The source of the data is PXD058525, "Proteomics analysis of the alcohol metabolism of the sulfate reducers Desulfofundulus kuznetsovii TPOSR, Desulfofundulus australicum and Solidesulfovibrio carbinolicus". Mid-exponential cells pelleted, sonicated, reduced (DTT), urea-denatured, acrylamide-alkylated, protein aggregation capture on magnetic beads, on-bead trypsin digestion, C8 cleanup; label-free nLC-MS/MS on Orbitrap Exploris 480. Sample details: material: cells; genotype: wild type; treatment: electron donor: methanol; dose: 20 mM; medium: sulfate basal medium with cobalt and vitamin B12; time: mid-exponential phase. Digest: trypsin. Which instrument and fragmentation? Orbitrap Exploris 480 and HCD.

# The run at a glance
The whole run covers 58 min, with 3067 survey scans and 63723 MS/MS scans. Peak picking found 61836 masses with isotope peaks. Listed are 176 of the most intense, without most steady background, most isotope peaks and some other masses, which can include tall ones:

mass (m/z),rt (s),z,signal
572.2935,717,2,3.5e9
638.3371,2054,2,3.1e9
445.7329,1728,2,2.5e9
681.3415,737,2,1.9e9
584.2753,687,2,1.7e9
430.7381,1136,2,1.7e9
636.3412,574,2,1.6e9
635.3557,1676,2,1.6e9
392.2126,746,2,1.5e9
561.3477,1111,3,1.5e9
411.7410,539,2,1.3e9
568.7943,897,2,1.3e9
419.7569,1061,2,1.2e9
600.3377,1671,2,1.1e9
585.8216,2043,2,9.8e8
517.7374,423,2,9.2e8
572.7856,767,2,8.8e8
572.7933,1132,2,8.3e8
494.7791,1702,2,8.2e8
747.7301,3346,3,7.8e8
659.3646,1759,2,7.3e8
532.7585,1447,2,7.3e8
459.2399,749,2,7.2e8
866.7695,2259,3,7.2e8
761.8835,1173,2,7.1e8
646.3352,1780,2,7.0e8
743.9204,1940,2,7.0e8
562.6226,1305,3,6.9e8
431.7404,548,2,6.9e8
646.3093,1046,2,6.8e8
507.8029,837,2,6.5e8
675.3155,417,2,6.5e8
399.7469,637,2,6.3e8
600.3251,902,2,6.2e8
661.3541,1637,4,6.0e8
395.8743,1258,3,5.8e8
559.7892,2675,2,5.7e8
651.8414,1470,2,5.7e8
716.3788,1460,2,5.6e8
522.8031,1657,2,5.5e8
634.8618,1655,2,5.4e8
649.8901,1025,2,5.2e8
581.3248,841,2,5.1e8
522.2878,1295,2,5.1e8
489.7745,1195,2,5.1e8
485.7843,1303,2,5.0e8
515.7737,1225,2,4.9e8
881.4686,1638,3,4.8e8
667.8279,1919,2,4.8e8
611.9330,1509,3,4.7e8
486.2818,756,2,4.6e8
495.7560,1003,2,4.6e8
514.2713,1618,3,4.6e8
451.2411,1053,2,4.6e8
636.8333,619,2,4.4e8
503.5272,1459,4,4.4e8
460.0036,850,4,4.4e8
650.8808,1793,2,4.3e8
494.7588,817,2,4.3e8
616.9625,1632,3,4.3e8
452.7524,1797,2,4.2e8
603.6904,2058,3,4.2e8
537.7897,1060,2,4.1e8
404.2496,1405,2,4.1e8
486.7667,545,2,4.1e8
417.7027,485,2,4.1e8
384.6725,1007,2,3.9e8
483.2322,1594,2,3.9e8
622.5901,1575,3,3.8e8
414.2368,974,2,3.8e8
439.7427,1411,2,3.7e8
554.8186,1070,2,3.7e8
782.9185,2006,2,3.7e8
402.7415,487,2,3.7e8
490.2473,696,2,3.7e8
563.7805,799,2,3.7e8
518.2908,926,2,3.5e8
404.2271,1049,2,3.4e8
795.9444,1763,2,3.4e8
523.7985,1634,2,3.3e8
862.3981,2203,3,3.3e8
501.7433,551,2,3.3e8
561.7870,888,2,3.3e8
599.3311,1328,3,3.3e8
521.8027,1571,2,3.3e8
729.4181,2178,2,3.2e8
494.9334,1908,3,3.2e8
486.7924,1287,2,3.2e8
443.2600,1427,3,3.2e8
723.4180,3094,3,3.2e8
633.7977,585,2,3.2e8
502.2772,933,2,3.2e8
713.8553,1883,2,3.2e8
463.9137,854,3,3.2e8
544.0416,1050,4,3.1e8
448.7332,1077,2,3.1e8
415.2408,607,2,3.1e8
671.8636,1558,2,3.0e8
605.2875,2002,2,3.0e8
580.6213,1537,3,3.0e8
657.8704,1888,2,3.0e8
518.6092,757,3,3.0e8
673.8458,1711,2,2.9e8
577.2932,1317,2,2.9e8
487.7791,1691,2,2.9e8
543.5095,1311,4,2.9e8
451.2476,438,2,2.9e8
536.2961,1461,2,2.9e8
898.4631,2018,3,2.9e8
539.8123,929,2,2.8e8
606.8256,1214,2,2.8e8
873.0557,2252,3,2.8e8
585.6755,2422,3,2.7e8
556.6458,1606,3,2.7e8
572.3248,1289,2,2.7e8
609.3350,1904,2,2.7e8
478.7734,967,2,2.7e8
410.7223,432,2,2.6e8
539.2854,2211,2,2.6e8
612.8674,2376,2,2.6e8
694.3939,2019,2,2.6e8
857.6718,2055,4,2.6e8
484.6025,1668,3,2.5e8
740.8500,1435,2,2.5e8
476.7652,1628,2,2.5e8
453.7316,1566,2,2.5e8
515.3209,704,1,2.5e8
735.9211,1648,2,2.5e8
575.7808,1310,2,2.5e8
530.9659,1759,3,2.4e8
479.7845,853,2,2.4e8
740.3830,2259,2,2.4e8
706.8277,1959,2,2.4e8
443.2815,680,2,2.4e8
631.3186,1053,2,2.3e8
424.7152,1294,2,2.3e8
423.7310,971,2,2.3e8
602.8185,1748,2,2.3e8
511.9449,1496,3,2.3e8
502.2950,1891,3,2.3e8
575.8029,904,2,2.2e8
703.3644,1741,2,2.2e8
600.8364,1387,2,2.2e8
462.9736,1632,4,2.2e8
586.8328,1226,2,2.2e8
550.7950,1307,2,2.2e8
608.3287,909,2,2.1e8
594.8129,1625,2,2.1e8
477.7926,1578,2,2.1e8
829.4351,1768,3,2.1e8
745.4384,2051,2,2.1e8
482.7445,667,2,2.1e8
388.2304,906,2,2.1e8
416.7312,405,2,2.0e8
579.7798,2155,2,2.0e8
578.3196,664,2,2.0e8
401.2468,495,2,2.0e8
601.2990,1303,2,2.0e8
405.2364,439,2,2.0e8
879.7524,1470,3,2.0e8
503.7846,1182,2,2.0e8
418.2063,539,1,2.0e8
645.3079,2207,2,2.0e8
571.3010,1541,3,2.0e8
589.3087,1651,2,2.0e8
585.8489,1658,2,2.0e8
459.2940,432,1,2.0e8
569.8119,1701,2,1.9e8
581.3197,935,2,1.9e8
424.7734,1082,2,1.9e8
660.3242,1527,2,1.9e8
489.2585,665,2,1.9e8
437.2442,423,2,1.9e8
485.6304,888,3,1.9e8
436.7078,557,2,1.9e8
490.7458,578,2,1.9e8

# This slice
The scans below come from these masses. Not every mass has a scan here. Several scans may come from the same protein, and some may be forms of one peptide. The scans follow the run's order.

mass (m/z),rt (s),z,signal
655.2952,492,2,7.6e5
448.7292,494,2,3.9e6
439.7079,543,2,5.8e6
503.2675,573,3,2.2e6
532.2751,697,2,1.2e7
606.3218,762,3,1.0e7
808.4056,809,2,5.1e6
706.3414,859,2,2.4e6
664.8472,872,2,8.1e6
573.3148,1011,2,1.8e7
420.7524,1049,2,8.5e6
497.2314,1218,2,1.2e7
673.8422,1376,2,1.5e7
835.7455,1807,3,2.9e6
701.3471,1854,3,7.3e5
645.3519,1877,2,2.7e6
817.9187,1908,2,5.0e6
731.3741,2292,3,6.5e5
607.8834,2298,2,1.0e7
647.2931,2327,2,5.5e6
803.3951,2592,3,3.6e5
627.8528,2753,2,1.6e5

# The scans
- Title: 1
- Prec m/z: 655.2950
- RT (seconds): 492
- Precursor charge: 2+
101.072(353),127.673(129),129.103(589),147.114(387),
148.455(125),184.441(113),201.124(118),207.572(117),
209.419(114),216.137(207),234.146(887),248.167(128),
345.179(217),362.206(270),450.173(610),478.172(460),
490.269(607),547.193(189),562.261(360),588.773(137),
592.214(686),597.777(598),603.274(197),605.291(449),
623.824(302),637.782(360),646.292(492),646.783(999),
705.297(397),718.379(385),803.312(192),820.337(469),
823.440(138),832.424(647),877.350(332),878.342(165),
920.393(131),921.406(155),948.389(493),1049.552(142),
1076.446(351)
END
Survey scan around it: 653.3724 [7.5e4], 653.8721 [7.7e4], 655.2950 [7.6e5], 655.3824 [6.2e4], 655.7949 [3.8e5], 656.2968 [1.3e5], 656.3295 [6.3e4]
Matched peaks: 147.114 -> y1, 234.146 -> y2, 362.206 -> y3, 1076.446 -> b8, 129.103 -> y1-H2O, 216.137 -> y2-H2O, 345.179 -> y3-NH3, 646.292 -> p-H2O++, 646.783 -> p-NH3++, 101.072 -> Q immonium
Candidate: MDM(+15.99)LYFMQSK
Posterior probability: 45%
Also possible: M(+15.99)DMLYFMQSK (25%); MDMLYFM(+15.99)QSK (15%); anything else (15%)
Protein: Methyl-accepting chemotaxis protein (C3Y92_08820, A0A4P6HJM6, Solidesulfovibrio carbinolicus)

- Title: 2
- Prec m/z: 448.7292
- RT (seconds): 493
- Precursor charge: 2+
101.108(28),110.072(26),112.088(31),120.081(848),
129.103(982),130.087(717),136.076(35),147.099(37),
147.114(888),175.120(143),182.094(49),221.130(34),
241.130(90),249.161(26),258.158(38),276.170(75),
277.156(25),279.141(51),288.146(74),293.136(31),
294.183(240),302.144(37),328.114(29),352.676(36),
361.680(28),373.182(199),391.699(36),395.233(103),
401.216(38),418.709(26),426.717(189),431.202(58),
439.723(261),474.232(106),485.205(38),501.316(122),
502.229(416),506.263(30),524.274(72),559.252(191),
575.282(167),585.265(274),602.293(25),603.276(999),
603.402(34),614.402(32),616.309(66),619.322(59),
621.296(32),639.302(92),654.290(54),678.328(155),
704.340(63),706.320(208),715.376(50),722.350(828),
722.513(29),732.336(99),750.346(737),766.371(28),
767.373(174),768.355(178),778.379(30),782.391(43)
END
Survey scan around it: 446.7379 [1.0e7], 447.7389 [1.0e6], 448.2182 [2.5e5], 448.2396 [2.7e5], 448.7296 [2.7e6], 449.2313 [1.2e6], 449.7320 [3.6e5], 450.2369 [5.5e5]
Matched peaks: 147.114 -> y1, 294.183 -> y2, 395.233 -> y3, 524.274 -> y4, 639.302 -> y5, 258.158 -> b2, 373.182 -> b3, 502.229 -> b4, 603.276 -> b5, 302.144 -> b5++, 750.346 -> b6, 129.103 -> y1-H2O, 130.087 -> y1-NH3, 276.170 -> y2-H2O, 277.156 -> y2-NH3, 506.263 -> y4-H2O, 621.296 -> y5-H2O, 778.379 -> y6-NH3, 241.130 -> b2-NH3, 485.205 -> b4-NH3, 585.265 -> b5-H2O, 293.136 -> b5-H2O++, 732.336 -> b6-H2O, 474.232 -> a4, 575.282 -> a5, 722.350 -> a6, 439.723 -> p-H2O++, 101.108 -> K immonium, 112.088 -> R-NH3 immonium, 120.081 -> F immonium
Candidate: TRDETFK
Posterior probability: 99%
Protein: Methyl-accepting chemotaxis protein (C3Y92_08820, A0A4P6HJM6, Solidesulfovibrio carbinolicus)

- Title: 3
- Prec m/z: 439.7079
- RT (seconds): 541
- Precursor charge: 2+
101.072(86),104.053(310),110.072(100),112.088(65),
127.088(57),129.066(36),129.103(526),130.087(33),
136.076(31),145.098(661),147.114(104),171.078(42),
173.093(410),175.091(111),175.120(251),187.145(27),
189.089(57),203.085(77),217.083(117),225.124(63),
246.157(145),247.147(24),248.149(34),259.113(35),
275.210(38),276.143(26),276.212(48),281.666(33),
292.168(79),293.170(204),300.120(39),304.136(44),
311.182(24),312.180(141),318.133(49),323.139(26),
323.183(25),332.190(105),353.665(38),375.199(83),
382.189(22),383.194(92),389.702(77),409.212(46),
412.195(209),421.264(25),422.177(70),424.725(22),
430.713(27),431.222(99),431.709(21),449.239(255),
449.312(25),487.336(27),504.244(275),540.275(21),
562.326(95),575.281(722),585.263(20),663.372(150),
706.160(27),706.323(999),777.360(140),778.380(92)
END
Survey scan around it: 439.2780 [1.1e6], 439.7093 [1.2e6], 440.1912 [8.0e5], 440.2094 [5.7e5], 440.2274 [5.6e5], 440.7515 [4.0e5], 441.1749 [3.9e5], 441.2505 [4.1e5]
Matched peaks: 175.120 -> y1, 246.157 -> y2, 375.199 -> y3, 504.244 -> y4, 575.281 -> y5, 706.323 -> y6, 353.665 -> y6++, 777.360 -> y7, 173.093 -> b2, 304.136 -> b3, 145.098 -> a2, 175.091 -> int AM-CO, 203.085 -> int AM, 104.053 -> M immonium, 112.088 -> R-NH3 immonium
Candidate: TAMAEEAR
Posterior probability: 99%
Protein: Methyl-accepting chemotaxis protein (C3Y92_08820, A0A4P6HJM6, Solidesulfovibrio carbinolicus)

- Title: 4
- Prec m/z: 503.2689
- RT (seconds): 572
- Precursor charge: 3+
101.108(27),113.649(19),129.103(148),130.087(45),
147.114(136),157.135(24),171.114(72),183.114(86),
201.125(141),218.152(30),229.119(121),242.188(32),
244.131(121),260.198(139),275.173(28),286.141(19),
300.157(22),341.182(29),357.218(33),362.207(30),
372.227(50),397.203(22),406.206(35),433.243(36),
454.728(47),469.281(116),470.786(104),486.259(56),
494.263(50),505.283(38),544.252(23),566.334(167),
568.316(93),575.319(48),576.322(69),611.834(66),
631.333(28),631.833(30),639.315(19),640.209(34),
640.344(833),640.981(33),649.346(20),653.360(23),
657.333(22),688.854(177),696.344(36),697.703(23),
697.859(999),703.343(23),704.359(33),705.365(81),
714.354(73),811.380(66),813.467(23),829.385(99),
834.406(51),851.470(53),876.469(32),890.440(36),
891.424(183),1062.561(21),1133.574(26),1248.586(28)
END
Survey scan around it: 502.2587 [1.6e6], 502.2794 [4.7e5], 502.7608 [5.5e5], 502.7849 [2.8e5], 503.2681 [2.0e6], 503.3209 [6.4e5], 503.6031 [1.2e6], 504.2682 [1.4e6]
Matched peaks: 147.114 -> y1, 218.152 -> y2, 275.173 -> y3, 372.227 -> y4, 469.281 -> y5, 566.334 -> y6, 653.360 -> y7, 851.470 -> y9, 568.316 -> y11++, 611.834 -> y12++, 640.344 -> y13++, 697.859 -> y14++, 229.119 -> b2, 286.141 -> b3, 657.333 -> b6, 129.103 -> y1-H2O, 130.087 -> y1-NH3, 631.333 -> y13-H2O++, 631.833 -> y13-NH3++, 688.854 -> y14-H2O++, 201.125 -> a2, 101.108 -> K immonium
Candidate: LDGSQRPTSPPPGAK
Posterior probability: 99%
Protein: Methyl-accepting chemotaxis protein (C3Y92_08820, A0A4P6HJM6, Solidesulfovibrio carbinolicus)
Probable co-eluting peptide: LGEEAAASGAK, 2+, precursor 502.26. Ions: 171.114 -> b2, 300.157 -> b3, 362.207 -> y4, 433.243 -> y5, 575.319 -> y7, 704.359 -> y8

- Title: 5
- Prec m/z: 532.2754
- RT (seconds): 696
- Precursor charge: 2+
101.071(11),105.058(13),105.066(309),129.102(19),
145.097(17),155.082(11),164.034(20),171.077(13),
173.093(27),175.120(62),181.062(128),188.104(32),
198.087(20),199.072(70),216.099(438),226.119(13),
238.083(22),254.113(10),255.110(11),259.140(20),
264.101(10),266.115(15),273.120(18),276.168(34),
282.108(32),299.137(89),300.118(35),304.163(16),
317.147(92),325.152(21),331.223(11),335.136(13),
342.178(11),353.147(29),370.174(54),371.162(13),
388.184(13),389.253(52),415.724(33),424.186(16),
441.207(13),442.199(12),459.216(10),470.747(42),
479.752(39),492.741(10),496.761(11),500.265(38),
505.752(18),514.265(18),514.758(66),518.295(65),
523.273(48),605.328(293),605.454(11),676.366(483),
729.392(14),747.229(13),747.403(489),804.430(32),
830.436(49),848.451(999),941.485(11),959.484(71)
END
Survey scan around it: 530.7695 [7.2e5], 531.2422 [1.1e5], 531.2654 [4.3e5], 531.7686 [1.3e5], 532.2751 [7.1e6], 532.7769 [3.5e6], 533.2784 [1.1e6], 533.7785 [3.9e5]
Matched peaks: 175.120 -> y1, 276.168 -> y2, 389.253 -> y3, 518.295 -> y4, 605.328 -> y5, 676.366 -> y6, 747.403 -> y7, 848.451 -> y8, 216.099 -> b2, 317.147 -> b3, 388.184 -> b4, 259.140 -> y2-NH3, 729.392 -> y7-H2O, 830.436 -> y8-H2O, 415.724 -> y8-H2O++, 959.484 -> y9-NH3, 479.752 -> y9-H2O++, 198.087 -> b2-H2O, 199.072 -> b2-NH3, 299.137 -> b3-H2O, 300.118 -> b3-NH3, 370.174 -> b4-H2O, 371.162 -> b4-NH3, 441.207 -> b5-H2O, 442.199 -> b5-NH3, 188.104 -> a2, 523.273 -> p-H2O++, 145.097 -> int TA-CO, 155.082 -> int TA-H2O, 173.093 -> int TA, 101.071 -> Q immonium
Candidate: SQTAASEITR
Posterior probability: 99%
Protein: Methyl-accepting chemotaxis protein (C3Y92_08820, A0A4P6HJM6, Solidesulfovibrio carbinolicus)

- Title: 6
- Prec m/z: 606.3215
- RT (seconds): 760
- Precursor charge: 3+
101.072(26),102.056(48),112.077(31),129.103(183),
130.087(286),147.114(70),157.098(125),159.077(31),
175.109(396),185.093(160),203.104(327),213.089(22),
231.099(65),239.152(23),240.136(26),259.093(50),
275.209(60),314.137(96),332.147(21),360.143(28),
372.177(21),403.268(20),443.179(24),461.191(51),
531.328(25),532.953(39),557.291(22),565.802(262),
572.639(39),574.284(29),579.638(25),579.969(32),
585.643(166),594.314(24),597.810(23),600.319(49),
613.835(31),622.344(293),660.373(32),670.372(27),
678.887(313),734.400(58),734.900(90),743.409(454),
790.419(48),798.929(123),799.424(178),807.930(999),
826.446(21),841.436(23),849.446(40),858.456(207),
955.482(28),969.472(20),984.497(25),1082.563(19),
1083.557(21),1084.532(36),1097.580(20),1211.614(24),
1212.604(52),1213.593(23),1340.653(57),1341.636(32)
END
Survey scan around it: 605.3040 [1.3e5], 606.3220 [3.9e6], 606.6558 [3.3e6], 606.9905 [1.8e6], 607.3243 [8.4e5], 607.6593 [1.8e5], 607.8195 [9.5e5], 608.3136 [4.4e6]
Matched peaks: 147.114 -> y1, 275.209 -> y2, 403.268 -> y3, 531.328 -> y4, 660.373 -> y5, 565.802 -> y9++, 622.344 -> y10++, 678.887 -> y11++, 743.409 -> y12++, 807.930 -> y13++, 858.456 -> y14++, 572.639 -> y14+++, 203.104 -> b2, 332.147 -> b3, 461.191 -> b4, 129.103 -> y1-H2O, 130.087 -> y1-NH3, 557.291 -> y9-NH3++, 613.835 -> y10-NH3++, 670.372 -> y11-NH3++, 734.400 -> y12-H2O++, 734.900 -> y12-NH3++, 798.929 -> y13-H2O++, 799.424 -> y13-NH3++, 849.446 -> y14-H2O++, 185.093 -> b2-H2O, 314.137 -> b3-H2O, 443.179 -> b4-H2O, 175.109 -> a2, 600.319 -> p-H2O+++, 213.089 -> int TE-H2O, 231.099 -> int TE, 259.093 -> int EE, 360.143 -> int TEE, 372.177 -> int EEL, 101.072 -> Q immonium, 102.056 -> E immonium
Candidate: TTEELLGRQEEQQKK
Posterior probability: 99%
Protein: Methyl-accepting chemotaxis protein (C3Y92_08820, A0A4P6HJM6, Solidesulfovibrio carbinolicus)

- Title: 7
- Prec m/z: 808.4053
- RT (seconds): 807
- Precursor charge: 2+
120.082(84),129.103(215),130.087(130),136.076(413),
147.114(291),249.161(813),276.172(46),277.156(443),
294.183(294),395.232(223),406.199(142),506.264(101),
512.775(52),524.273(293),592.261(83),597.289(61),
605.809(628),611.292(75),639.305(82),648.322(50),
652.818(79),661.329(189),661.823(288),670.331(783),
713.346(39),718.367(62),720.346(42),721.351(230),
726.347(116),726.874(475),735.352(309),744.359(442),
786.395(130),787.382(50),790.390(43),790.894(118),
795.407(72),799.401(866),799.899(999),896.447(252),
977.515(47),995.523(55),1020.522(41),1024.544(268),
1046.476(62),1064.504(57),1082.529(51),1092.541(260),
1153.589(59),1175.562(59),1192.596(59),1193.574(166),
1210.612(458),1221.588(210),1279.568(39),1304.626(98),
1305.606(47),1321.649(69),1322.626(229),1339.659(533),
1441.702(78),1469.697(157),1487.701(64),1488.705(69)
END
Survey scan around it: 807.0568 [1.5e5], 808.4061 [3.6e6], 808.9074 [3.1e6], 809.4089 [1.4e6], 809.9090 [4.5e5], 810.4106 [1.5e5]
Relative to scan 2, the neutral mass is about 719.35 Da heavier. Recurring here: scan 2's y1, y2, y3, y4 and y5. Moved by the same mass, divided by the ion's charge: that scan's b2 to 977.515 (b8 here), b3 to 1092.541 (b9 here), b4 to 1221.588 (b10 here), b5 to 1322.626 (b11 here), b5++ to 661.823 (b11++ here).
Matched peaks: 147.114 -> y1, 294.183 -> y2, 395.232 -> y3, 524.273 -> y4, 639.305 -> y5, 795.407 -> y6, 896.447 -> y7, 1024.544 -> y8, 512.775 -> y8++, 1153.589 -> y9, 1210.612 -> y10, 605.809 -> y10++, 1339.659 -> y11, 670.331 -> y11++, 726.874 -> y12++, 277.156 -> b2, 406.199 -> b3, 592.261 -> b5, 977.515 -> b8, 1092.541 -> b9, 1221.588 -> b10, 611.292 -> b10++, 1322.626 -> b11, 661.823 -> b11++, 1469.697 -> b12, 735.352 -> b12++, 129.103 -> y1-H2O, 130.087 -> y1-NH3, 276.172 -> y2-H2O, 506.264 -> y4-H2O, 1192.596 -> y10-H2O, 1193.574 -> y10-NH3, 597.289 -> y10-NH3++, 1321.649 -> y11-H2O, 661.329 -> y11-H2O++, 718.367 -> y12-NH3++, 1304.626 -> b11-H2O, 1305.606 -> b11-NH3, 652.818 -> b11-H2O++, 726.347 -> b12-H2O++, 249.161 -> a2, 1441.702 -> a12, 799.401 -> p-H2O++, 799.899 -> p-NH3++, 120.082 -> F immonium, 136.076 -> Y immonium
Candidate: YLEGEKTRDETFK
Posterior probability: 99%
Protein: Methyl-accepting chemotaxis protein (C3Y92_08820, A0A4P6HJM6, Solidesulfovibrio carbinolicus)

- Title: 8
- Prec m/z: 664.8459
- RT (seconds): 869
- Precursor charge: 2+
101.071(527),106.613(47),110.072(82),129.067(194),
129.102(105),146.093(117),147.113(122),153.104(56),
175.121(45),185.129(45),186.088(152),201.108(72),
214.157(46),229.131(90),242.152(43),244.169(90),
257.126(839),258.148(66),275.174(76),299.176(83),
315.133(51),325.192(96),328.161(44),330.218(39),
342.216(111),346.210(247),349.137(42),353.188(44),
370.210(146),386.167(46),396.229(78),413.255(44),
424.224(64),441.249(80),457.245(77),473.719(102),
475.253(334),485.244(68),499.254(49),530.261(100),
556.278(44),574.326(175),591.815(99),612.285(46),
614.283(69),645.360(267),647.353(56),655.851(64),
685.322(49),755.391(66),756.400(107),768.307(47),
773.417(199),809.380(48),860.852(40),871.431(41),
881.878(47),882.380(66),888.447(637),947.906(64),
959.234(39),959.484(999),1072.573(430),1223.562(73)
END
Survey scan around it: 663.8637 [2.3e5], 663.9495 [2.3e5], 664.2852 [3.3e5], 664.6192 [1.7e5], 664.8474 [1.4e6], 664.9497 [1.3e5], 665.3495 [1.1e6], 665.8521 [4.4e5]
Matched peaks: 147.113 -> y1, 275.174 -> y2, 346.210 -> y3, 475.253 -> y4, 574.326 -> y5, 645.360 -> y6, 773.417 -> y7, 888.447 -> y8, 959.484 -> y9, 1072.573 -> y10, 129.067 -> b2, 257.126 -> b3, 370.210 -> b4, 441.249 -> b5, 556.278 -> b6, 129.102 -> y1-H2O, 258.148 -> y2-NH3, 457.245 -> y4-H2O, 756.400 -> y7-NH3, 591.815 -> y11-H2O++, 353.188 -> b4-NH3, 424.224 -> b5-NH3, 101.071 -> a2, 229.131 -> a3, 342.216 -> a4, 413.255 -> a5, 185.129 -> int LA, 186.088 -> int GQ, 214.157 -> int QL-CO, 242.152 -> int QL, 315.133 -> int ADQ, 386.167 -> int ADQA
Candidate: AGQLADQAVEAQK
Posterior probability: 99%
Protein: Methyl-accepting chemotaxis protein (C3Y92_08820, A0A4P6HJM6, Solidesulfovibrio carbinolicus)

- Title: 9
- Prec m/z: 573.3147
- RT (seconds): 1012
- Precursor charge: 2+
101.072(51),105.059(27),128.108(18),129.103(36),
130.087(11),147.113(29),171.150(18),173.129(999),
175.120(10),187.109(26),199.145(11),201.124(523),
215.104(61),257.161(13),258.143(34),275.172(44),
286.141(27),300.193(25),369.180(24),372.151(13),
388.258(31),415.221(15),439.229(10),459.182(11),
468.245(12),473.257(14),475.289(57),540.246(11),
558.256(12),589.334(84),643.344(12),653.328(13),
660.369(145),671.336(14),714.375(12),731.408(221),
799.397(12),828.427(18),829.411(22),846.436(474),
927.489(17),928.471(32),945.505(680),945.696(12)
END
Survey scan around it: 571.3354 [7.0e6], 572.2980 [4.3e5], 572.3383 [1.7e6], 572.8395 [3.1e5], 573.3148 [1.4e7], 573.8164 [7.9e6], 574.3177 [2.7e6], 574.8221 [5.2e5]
Matched peaks: 147.113 -> y1, 275.172 -> y2, 388.258 -> y3, 475.289 -> y4, 589.334 -> y5, 660.369 -> y6, 731.408 -> y7, 846.436 -> y8, 945.505 -> y9, 473.257 -> y9++, 201.124 -> b2, 300.193 -> b3, 415.221 -> b4, 671.336 -> b7, 129.103 -> y1-H2O, 130.087 -> y1-NH3, 257.161 -> y2-H2O, 258.143 -> y2-NH3, 643.344 -> y6-NH3, 714.375 -> y7-NH3, 828.427 -> y8-H2O, 829.411 -> y8-NH3, 927.489 -> y9-H2O, 928.471 -> y9-NH3, 468.245 -> b5-H2O, 653.328 -> b7-H2O, 173.129 -> a2, 171.150 -> int VV-CO, 187.109 -> int VD-CO, 199.145 -> int VV, 215.104 -> int VD, 286.141 -> int VDA, 372.151 -> int DAAN, 101.072 -> Q immonium
Candidate: TVVDAANSLQK
Posterior probability: 99%
Protein: Methyl-accepting chemotaxis protein (C3Y92_08820, A0A4P6HJM6, Solidesulfovibrio carbinolicus)

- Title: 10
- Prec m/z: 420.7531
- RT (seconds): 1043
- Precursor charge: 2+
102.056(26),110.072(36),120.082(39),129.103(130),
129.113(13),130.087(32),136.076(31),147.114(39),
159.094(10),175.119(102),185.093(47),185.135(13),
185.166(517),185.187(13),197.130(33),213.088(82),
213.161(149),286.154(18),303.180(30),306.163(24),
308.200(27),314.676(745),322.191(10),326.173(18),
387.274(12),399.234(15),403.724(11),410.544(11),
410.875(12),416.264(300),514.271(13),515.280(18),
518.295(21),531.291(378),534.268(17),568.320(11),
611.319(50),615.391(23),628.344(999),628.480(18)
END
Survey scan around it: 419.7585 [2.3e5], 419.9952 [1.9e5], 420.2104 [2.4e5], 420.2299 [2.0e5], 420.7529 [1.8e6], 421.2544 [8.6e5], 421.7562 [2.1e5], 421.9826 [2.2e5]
Matched peaks: 175.119 -> y1, 303.180 -> y2, 416.264 -> y3, 531.291 -> y4, 628.344 -> y5, 314.676 -> y5++, 213.161 -> b2, 286.154 -> y2-NH3, 399.234 -> y3-NH3, 611.319 -> y5-NH3, 306.163 -> y5-NH3++, 185.166 -> a2, 185.093 -> int PD-CO, 197.130 -> int VP, 213.088 -> int PD, 326.173 -> int PDI, 129.113 -> R immonium
Candidate: LVPDIQR
Posterior probability: 50%
Also possible: IVPDIQR (50%)
Protein: Methyl-accepting chemotaxis protein (C3Y92_08820, A0A4P6HJM6, Solidesulfovibrio carbinolicus)

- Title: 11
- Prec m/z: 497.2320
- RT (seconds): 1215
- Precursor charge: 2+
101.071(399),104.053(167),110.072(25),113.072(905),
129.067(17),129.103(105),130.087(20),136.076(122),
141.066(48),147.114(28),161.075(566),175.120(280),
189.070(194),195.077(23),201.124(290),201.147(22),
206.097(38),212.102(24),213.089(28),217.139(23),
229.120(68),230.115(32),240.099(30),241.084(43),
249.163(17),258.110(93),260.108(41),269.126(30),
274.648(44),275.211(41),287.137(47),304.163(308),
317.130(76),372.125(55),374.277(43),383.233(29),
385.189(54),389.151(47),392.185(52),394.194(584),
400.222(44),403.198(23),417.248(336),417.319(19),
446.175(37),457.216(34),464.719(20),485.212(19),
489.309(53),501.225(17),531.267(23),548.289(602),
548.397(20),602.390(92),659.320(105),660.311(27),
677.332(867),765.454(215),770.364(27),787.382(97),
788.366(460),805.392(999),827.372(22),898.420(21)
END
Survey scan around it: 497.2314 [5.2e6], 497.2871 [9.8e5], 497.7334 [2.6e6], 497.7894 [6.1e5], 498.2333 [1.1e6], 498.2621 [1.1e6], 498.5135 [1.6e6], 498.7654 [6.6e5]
Matched peaks: 175.120 -> y1, 304.163 -> y2, 417.248 -> y3, 548.289 -> y4, 274.648 -> y4++, 677.332 -> y5, 805.392 -> y6, 403.198 -> y6++, 189.070 -> b2, 317.130 -> b3, 446.175 -> b4, 287.137 -> y2-NH3, 400.222 -> y3-NH3, 531.267 -> y4-NH3, 659.320 -> y5-H2O, 660.311 -> y5-NH3, 787.382 -> y6-H2O, 788.366 -> y6-NH3, 394.194 -> y6-H2O++, 161.075 -> a2, 230.115 -> int QE-CO, 240.099 -> int QE-H2O, 258.110 -> int QE, 260.108 -> int MQ, 389.151 -> int MQE, 101.071 -> Q immonium, 104.053 -> M immonium
Candidate: GMQEMIER
Posterior probability: 99%
Protein: Methyl-accepting chemotaxis protein (C3Y92_08820, A0A4P6HJM6, Solidesulfovibrio carbinolicus)

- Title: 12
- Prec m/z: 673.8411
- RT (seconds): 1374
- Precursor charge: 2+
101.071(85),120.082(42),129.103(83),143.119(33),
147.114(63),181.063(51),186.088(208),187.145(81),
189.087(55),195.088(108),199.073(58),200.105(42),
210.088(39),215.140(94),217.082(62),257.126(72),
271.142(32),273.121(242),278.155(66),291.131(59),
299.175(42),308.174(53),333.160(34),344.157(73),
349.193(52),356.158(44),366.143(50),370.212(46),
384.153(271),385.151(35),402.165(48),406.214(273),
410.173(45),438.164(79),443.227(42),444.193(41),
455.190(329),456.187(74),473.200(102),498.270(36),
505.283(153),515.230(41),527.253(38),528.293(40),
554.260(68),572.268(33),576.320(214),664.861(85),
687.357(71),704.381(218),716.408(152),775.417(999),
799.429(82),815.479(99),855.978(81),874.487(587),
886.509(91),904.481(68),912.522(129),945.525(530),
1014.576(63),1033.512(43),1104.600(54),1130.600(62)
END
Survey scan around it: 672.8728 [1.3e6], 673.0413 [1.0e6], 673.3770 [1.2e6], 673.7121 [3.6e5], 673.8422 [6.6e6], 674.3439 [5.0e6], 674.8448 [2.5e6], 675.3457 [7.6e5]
Matched peaks: 147.114 -> y1, 278.155 -> y2, 349.193 -> y3, 406.214 -> y4, 505.283 -> y5, 576.320 -> y6, 704.381 -> y7, 775.417 -> y8, 874.487 -> y9, 945.525 -> y10, 1130.600 -> y12, 217.082 -> b2, 402.165 -> b4, 473.200 -> b5, 572.268 -> b6, 129.103 -> y1-H2O, 687.357 -> y7-NH3, 199.073 -> b2-H2O, 384.153 -> b4-H2O, 455.190 -> b5-H2O, 554.260 -> b6-H2O, 189.087 -> a2, 186.088 -> int GQ, 200.105 -> int QA, 257.126 -> int GQA, 271.142 -> int AQA, 273.121 -> int SGQ, 299.175 -> int QAV, 344.157 -> int SGQA, 370.212 -> int QAVA, 101.071 -> Q immonium
Candidate: ESGQAVAQAVGAMK
Posterior probability: 99%
Protein: Methyl-accepting chemotaxis protein (C3Y92_08820, A0A4P6HJM6, Solidesulfovibrio carbinolicus)

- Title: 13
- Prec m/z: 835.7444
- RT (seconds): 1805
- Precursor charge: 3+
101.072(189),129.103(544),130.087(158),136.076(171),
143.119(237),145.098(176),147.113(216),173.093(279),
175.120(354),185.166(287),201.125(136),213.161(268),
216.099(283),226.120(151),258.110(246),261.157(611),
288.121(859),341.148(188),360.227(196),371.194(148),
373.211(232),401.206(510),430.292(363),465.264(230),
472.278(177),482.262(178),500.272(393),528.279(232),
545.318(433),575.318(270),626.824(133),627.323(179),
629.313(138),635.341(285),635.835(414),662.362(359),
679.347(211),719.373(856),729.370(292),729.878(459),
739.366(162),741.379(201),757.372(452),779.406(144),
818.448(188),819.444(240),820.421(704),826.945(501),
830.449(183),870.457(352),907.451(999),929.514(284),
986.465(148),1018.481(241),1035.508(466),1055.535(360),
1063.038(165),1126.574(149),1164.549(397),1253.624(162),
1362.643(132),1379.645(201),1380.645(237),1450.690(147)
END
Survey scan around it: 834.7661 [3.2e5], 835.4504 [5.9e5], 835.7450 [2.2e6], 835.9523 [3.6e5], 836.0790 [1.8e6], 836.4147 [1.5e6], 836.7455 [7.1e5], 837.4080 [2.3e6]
Matched peaks: 147.113 -> y1, 261.157 -> y2, 360.227 -> y3, 575.318 -> y5, 719.373 -> y7, 820.421 -> y8, 907.451 -> y9, 1035.508 -> y10, 1164.549 -> y11, 1379.645 -> y13, 1450.690 -> y14, 173.093 -> b2, 288.121 -> b3, 401.206 -> b4, 500.272 -> b5, 757.372 -> b7, 870.457 -> b8, 1055.535 -> b10, 1126.574 -> b11, 129.103 -> y1-H2O, 130.087 -> y1-NH3, 1018.481 -> y10-NH3, 482.262 -> b5-H2O, 739.366 -> b7-H2O, 145.098 -> a2, 373.211 -> a4, 472.278 -> a5, 185.166 -> int LV-CO, 213.161 -> int LV, 216.099 -> int SQ, 258.110 -> int QE, 371.194 -> int QEI, 101.072 -> Q immonium, 1380.645 -> y13 isotope
Candidate: TADLVQEINAASQEQSTGSSQVNK
Posterior probability: 99%
Protein: Methyl-accepting chemotaxis protein (C3Y92_08820, A0A4P6HJM6, Solidesulfovibrio carbinolicus)

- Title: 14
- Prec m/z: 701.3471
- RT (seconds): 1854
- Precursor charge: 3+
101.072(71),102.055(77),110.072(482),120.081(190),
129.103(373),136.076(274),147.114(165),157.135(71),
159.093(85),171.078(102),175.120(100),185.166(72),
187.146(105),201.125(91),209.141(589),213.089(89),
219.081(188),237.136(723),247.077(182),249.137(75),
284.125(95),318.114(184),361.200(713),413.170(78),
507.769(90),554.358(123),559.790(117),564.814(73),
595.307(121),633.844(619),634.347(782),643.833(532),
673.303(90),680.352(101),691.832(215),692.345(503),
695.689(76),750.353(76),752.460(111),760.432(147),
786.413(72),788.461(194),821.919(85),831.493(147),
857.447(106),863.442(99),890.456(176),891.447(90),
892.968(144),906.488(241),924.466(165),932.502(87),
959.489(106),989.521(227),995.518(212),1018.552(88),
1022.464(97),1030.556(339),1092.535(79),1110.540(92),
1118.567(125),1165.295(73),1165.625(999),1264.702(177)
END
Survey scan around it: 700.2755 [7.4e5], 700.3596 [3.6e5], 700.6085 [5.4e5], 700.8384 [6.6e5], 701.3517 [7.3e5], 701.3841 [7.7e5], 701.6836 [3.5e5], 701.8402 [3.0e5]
Matched peaks: 147.114 -> y1, 959.489 -> y9, 786.413 -> y15++, 857.447 -> y17++, 892.968 -> y18++, 247.077 -> b2, 318.114 -> b3, 129.103 -> y1-H2O, 219.081 -> a2, 101.072 -> Q immonium, 102.055 -> E immonium
Candidate: DMAAAADKAGQLADQAVEAQK
Posterior probability: 90%
Protein: Methyl-accepting chemotaxis protein (C3Y92_08820, A0A4P6HJM6, Solidesulfovibrio carbinolicus)

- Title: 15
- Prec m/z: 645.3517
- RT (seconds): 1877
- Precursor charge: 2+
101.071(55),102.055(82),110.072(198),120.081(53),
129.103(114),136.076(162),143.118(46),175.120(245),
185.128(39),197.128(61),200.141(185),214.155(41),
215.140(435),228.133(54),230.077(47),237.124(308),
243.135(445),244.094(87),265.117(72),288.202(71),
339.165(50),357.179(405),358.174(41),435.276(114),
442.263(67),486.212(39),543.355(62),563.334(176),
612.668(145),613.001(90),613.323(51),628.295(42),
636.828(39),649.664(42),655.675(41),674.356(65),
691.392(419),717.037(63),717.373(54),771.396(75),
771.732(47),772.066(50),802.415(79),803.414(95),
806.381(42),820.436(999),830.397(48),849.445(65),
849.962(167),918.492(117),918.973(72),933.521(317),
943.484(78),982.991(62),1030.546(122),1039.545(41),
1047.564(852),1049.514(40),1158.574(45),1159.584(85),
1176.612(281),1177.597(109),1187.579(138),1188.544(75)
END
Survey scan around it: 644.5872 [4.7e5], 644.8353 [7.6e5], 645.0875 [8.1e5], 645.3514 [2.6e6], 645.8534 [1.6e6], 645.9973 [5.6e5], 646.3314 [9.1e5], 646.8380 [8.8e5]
Matched peaks: 175.120 -> y1, 288.202 -> y2, 435.276 -> y3, 563.334 -> y4, 691.392 -> y5, 820.436 -> y6, 933.521 -> y7, 1047.564 -> y8, 1176.612 -> y9, 243.135 -> b2, 357.179 -> b3, 803.414 -> y6-NH3, 1030.546 -> y8-NH3, 1159.584 -> y9-NH3, 339.165 -> b3-H2O, 215.140 -> a2, 200.141 -> int NI-CO, 228.133 -> int NI, 244.094 -> int EN, 101.071 -> Q immonium, 102.055 -> E immonium, 120.081 -> F immonium
Candidate: IENIEQQFLR
Posterior probability: 99%
Protein: Methyl-accepting chemotaxis protein (C3Y92_08820, A0A4P6HJM6, Solidesulfovibrio carbinolicus)

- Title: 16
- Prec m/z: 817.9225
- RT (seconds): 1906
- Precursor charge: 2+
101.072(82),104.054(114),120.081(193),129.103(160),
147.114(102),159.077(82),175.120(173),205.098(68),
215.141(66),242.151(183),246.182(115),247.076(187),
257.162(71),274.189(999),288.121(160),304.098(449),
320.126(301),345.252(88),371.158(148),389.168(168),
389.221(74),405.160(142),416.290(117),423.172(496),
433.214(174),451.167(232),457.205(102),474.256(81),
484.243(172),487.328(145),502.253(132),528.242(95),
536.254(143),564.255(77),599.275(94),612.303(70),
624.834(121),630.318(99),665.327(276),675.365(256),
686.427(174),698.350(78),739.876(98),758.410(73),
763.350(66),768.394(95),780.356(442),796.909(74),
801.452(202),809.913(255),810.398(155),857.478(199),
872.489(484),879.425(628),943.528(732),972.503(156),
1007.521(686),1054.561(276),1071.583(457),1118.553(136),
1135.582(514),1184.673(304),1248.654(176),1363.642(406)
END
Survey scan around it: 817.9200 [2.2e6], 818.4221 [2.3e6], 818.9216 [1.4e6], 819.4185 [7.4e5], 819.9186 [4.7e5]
Matched peaks: 147.114 -> y1, 246.182 -> y2, 345.252 -> y3, 416.290 -> y4, 487.328 -> y5, 686.427 -> y7, 801.452 -> y8, 872.489 -> y9, 943.528 -> y10, 1071.583 -> y11, 1184.673 -> y12, 247.076 -> b2, 304.098 -> b3, 451.167 -> b4, 564.255 -> b5, 763.350 -> b7, 129.103 -> y1-H2O, 1054.561 -> y11-NH3, 423.172 -> a4, 536.254 -> a5, 242.151 -> int AAV, 320.126 -> int DGF, 389.221 -> int FLQ, 433.214 -> int DGFL, 101.072 -> Q immonium, 104.054 -> M immonium, 120.081 -> F immonium
Candidate: MDGFLQAADAQAAVVK
Posterior probability: 99%
Protein: Methyl-accepting chemotaxis protein (C3Y92_08820, A0A4P6HJM6, Solidesulfovibrio carbinolicus)

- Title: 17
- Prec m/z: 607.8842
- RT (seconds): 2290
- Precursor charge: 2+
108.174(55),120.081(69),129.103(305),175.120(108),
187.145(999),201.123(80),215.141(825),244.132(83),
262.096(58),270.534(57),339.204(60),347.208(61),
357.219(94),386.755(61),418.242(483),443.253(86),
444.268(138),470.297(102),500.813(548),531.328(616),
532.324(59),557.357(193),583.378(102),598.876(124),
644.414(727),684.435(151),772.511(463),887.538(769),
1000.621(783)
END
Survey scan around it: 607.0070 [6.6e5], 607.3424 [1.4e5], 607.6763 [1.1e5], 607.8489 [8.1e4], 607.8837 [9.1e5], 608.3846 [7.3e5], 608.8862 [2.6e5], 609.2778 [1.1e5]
Matched peaks: 175.120 -> y1, 347.208 -> y3, 418.242 -> y4, 531.328 -> y5, 644.414 -> y6, 772.511 -> y7, 386.755 -> y7++, 887.538 -> y8, 444.268 -> y8++, 1000.621 -> y9, 500.813 -> y9++, 557.357 -> y10++, 215.141 -> b2, 443.253 -> b4, 684.435 -> b6, 470.297 -> b9++, 187.145 -> a2, 598.876 -> p-H2O++, 244.132 -> int DK
Candidate: TLLDKLIAATR
Posterior probability: 99%
Protein: Methyl-accepting chemotaxis protein (C3Y92_08820, A0A4P6HJM6, Solidesulfovibrio carbinolicus)

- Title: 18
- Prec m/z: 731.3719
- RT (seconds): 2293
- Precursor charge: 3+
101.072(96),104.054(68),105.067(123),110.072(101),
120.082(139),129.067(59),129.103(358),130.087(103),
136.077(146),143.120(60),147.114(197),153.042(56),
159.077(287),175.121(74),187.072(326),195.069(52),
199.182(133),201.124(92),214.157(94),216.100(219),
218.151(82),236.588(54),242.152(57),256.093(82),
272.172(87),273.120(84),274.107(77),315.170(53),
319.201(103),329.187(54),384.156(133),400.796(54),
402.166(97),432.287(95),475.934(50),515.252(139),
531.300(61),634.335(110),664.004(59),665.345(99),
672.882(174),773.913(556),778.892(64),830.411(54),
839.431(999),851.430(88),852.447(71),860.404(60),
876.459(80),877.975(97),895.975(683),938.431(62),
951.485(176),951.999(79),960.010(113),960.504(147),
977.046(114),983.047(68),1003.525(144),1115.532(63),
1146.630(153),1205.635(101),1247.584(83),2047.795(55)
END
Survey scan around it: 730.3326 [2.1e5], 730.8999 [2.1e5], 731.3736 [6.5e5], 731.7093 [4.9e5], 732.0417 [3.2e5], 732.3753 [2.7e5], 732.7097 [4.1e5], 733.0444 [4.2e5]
Matched peaks: 147.114 -> y1, 218.151 -> y2, 319.201 -> y3, 432.287 -> y4, 672.882 -> y13++, 773.913 -> y15++, 839.431 -> y16++, 895.975 -> y17++, 960.010 -> y18++, 1003.525 -> y19++, 187.072 -> b2, 274.107 -> b3, 402.166 -> b4, 515.252 -> b5, 129.103 -> y1-H2O, 130.087 -> y1-NH3, 201.124 -> y2-NH3, 951.485 -> y18-NH3++, 256.093 -> b3-H2O, 384.156 -> b4-H2O, 159.077 -> a2, 129.067 -> int AG, 214.157 -> int QL-CO, 216.100 -> int SQ, 242.152 -> int QL, 329.187 -> int SQL, 101.072 -> Q immonium, 104.054 -> M immonium, 960.504 -> y18++ isotope
Candidate: DASQLMSDAGDRSLLAEITAK
Posterior probability: 99%
Protein: Methyl-accepting chemotaxis protein (C3Y92_08820, A0A4P6HJM6, Solidesulfovibrio carbinolicus)

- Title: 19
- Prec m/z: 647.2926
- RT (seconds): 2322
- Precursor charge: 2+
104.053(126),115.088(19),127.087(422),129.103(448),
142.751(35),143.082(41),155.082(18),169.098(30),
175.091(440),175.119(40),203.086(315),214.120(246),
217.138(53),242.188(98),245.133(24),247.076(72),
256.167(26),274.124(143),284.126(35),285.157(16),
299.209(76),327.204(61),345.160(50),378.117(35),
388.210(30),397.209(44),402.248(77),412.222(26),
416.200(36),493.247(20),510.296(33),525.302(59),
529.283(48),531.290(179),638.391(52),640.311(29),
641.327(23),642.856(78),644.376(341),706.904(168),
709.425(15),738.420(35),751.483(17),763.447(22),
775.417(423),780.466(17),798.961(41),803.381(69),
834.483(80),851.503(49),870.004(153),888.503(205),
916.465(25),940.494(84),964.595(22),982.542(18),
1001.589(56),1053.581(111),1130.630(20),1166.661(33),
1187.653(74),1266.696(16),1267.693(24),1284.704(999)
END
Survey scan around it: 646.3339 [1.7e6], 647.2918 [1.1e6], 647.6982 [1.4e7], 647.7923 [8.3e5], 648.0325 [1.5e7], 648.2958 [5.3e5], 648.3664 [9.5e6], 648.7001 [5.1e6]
Matched peaks: 493.247 -> y4, 640.311 -> y5, 803.381 -> y6, 916.465 -> y7, 247.076 -> b2, 378.117 -> b3, 129.103 -> y1-H2O, 104.053 -> M immonium
Candidate: MDMLYFMQSK
Posterior probability: 90%
Protein: Methyl-accepting chemotaxis protein (C3Y92_08820, A0A4P6HJM6, Solidesulfovibrio carbinolicus)
Probable co-eluting peptide: AMAAALKPGEILMLENLR, 3+, precursor 647.70. Ions: 175.119 -> y1, 203.086 -> b2, 274.124 -> b3, 345.160 -> b4, 402.248 -> y3, 416.200 -> b5, 529.283 -> b6, 531.290 -> y4, 644.376 -> y5, 775.417 -> y6, 888.503 -> y7, 940.494 -> b10, 1001.589 -> y8, 1053.581 -> b11, 1130.630 -> y9, 1166.661 -> b12, 1187.653 -> y10, 1284.704 -> y11

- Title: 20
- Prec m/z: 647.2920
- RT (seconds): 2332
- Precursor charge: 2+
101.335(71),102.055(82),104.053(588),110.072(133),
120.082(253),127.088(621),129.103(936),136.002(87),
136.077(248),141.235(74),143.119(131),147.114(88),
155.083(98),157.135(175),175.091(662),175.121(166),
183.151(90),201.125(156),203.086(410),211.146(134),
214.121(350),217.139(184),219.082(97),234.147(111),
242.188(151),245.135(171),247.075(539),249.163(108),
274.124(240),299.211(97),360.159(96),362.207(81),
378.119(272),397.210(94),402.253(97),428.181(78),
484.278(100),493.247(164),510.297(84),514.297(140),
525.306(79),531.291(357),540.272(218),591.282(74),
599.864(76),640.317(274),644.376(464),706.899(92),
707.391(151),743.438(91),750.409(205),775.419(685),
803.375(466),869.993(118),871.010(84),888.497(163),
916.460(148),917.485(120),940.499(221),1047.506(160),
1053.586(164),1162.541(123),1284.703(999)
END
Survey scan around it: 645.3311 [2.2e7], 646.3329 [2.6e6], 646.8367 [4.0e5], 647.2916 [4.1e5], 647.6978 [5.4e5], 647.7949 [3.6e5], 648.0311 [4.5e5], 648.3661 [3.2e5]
Same precursor as scan 19 and at about the same time. Recurring here: that scan's b2, b3, y4, y5, y6 and y7.
Matched peaks: 147.114 -> y1, 234.147 -> y2, 362.207 -> y3, 493.247 -> y4, 640.317 -> y5, 803.375 -> y6, 916.460 -> y7, 1047.506 -> y8, 1162.541 -> y9, 247.075 -> b2, 378.119 -> b3, 129.103 -> y1-H2O, 219.082 -> a2, 360.159 -> int DML, 104.053 -> M immonium, 120.082 -> F immonium, 136.077 -> Y immonium
Candidate: MDMLYFMQSK
Posterior probability: 99%
Protein: Methyl-accepting chemotaxis protein (C3Y92_08820, A0A4P6HJM6, Solidesulfovibrio carbinolicus)
Probable co-eluting peptide: AMAAALKPGEILMLENLR, 3+, precursor 647.70. Ions: 175.121 -> y1, 203.086 -> b2, 274.124 -> b3, 531.291 -> y4, 644.376 -> y5, 775.419 -> y6, 940.499 -> b10, 1053.586 -> b11, 1284.703 -> y11

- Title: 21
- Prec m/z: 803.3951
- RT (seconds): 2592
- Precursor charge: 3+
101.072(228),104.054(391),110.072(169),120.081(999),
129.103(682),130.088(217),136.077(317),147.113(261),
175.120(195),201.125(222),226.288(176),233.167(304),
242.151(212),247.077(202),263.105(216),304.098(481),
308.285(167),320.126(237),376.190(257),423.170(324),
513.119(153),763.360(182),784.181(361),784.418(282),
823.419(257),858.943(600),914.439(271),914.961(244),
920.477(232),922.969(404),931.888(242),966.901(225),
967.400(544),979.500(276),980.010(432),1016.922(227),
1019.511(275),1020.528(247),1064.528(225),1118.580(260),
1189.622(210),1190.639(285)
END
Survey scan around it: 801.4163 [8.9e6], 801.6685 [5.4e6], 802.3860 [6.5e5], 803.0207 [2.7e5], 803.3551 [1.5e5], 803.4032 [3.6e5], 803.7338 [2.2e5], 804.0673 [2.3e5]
Compared with scan 16, this peptide measures about 773.33 Da heavier. Recurring here: scan 16's b2, b3, b7 and y1. Shifted by that mass: scan 16's y2 to 1019.511 (y10 here), y3 to 1118.580 (y11 here), y4 to 1189.622 (y12 here).
Matched peaks: 147.113 -> y1, 1019.511 -> y10, 1118.580 -> y11, 1189.622 -> y12, 823.419 -> y17++, 858.943 -> y18++, 922.969 -> y19++, 979.500 -> y20++, 247.077 -> b2, 304.098 -> b3, 763.360 -> b7, 129.103 -> y1-H2O, 130.088 -> y1-NH3, 914.439 -> y19-NH3++, 242.151 -> int LQ, 320.126 -> int DGF, 101.072 -> Q immonium, 104.054 -> M immonium, 120.081 -> F immonium, 980.010 -> y20++ isotope
Candidate: MDGFLQAADAQAAVVKDMAAAADK
Posterior probability: 90%
Protein: Methyl-accepting chemotaxis protein (C3Y92_08820, A0A4P6HJM6, Solidesulfovibrio carbinolicus)

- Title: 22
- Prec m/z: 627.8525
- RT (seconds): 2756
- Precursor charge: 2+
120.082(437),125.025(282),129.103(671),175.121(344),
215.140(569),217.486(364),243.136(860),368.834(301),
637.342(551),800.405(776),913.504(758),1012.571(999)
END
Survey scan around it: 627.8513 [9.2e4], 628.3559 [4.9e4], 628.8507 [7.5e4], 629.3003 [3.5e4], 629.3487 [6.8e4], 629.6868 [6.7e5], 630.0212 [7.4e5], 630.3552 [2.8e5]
Matched peaks: 175.121 -> y1, 913.504 -> y6, 1012.571 -> y7, 243.136 -> b2, 215.140 -> a2
Candidate: IEVLYYLWR
Posterior probability: 99%
Protein: Methyl-accepting chemotaxis protein (C3Y92_08820, A0A4P6HJM6, Solidesulfovibrio carbinolicus)

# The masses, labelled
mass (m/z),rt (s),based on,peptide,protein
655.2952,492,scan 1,MDM(+15.99)LYFMQSK (site uncertain),Methyl-accepting chemotaxis protein (A0A4P6HJM6)
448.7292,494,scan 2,TRDETFK,Methyl-accepting chemotaxis protein (A0A4P6HJM6)
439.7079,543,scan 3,TAMAEEAR,Methyl-accepting chemotaxis protein (A0A4P6HJM6)
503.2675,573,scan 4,LDGSQRPTSPPPGAK,Methyl-accepting chemotaxis protein (A0A4P6HJM6)
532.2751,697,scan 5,SQTAASEITR,Methyl-accepting chemotaxis protein (A0A4P6HJM6)
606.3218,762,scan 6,TTEELLGRQEEQQKK,Methyl-accepting chemotaxis protein (A0A4P6HJM6)
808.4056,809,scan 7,YLEGEKTRDETFK,Methyl-accepting chemotaxis protein (A0A4P6HJM6)
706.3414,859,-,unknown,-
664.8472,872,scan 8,AGQLADQAVEAQK,Methyl-accepting chemotaxis protein (A0A4P6HJM6)
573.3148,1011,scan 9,TVVDAANSLQK,Methyl-accepting chemotaxis protein (A0A4P6HJM6)
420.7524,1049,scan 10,LVPDIQR (I or L uncertain),Methyl-accepting chemotaxis protein (A0A4P6HJM6)
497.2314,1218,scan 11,GMQEMIER,Methyl-accepting chemotaxis protein (A0A4P6HJM6)
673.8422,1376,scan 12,ESGQAVAQAVGAMK,Methyl-accepting chemotaxis protein (A0A4P6HJM6)
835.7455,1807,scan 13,TADLVQEINAASQEQSTGSSQVNK,Methyl-accepting chemotaxis protein (A0A4P6HJM6)
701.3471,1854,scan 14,DMAAAADKAGQLADQAVEAQK,Methyl-accepting chemotaxis protein (A0A4P6HJM6)
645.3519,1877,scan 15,IENIEQQFLR,Methyl-accepting chemotaxis protein (A0A4P6HJM6)
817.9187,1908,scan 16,MDGFLQAADAQAAVVK,Methyl-accepting chemotaxis protein (A0A4P6HJM6)
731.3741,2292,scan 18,DASQLMSDAGDRSLLAEITAK,Methyl-accepting chemotaxis protein (A0A4P6HJM6)
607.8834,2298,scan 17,TLLDKLIAATR,Methyl-accepting chemotaxis protein (A0A4P6HJM6)
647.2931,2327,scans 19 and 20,MDMLYFMQSK,Methyl-accepting chemotaxis protein (A0A4P6HJM6)
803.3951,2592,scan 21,MDGFLQAADAQAAVVKDMAAAADK,Methyl-accepting chemotaxis protein (A0A4P6HJM6)
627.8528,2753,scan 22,IEVLYYLWR,Methyl-accepting chemotaxis protein (A0A4P6HJM6)

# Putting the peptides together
- Scans 1, 2, 3, 4, 5, 6, 7, 8, 9, 10, 11, 12, 13, 14, 15, 16, 17, 18, 19, 20, 21 and 22: 20 peptides of Methyl-accepting chemotaxis protein (C3Y92_08820, A0A4P6HJM6, Solidesulfovibrio carbinolicus). These scans cover residues 58-67, 119-157, 176-185, 188-196, 207-238, 246-290, 394-401, 478-491, 542-551, 570-600 and 642-656 of its 697 residues.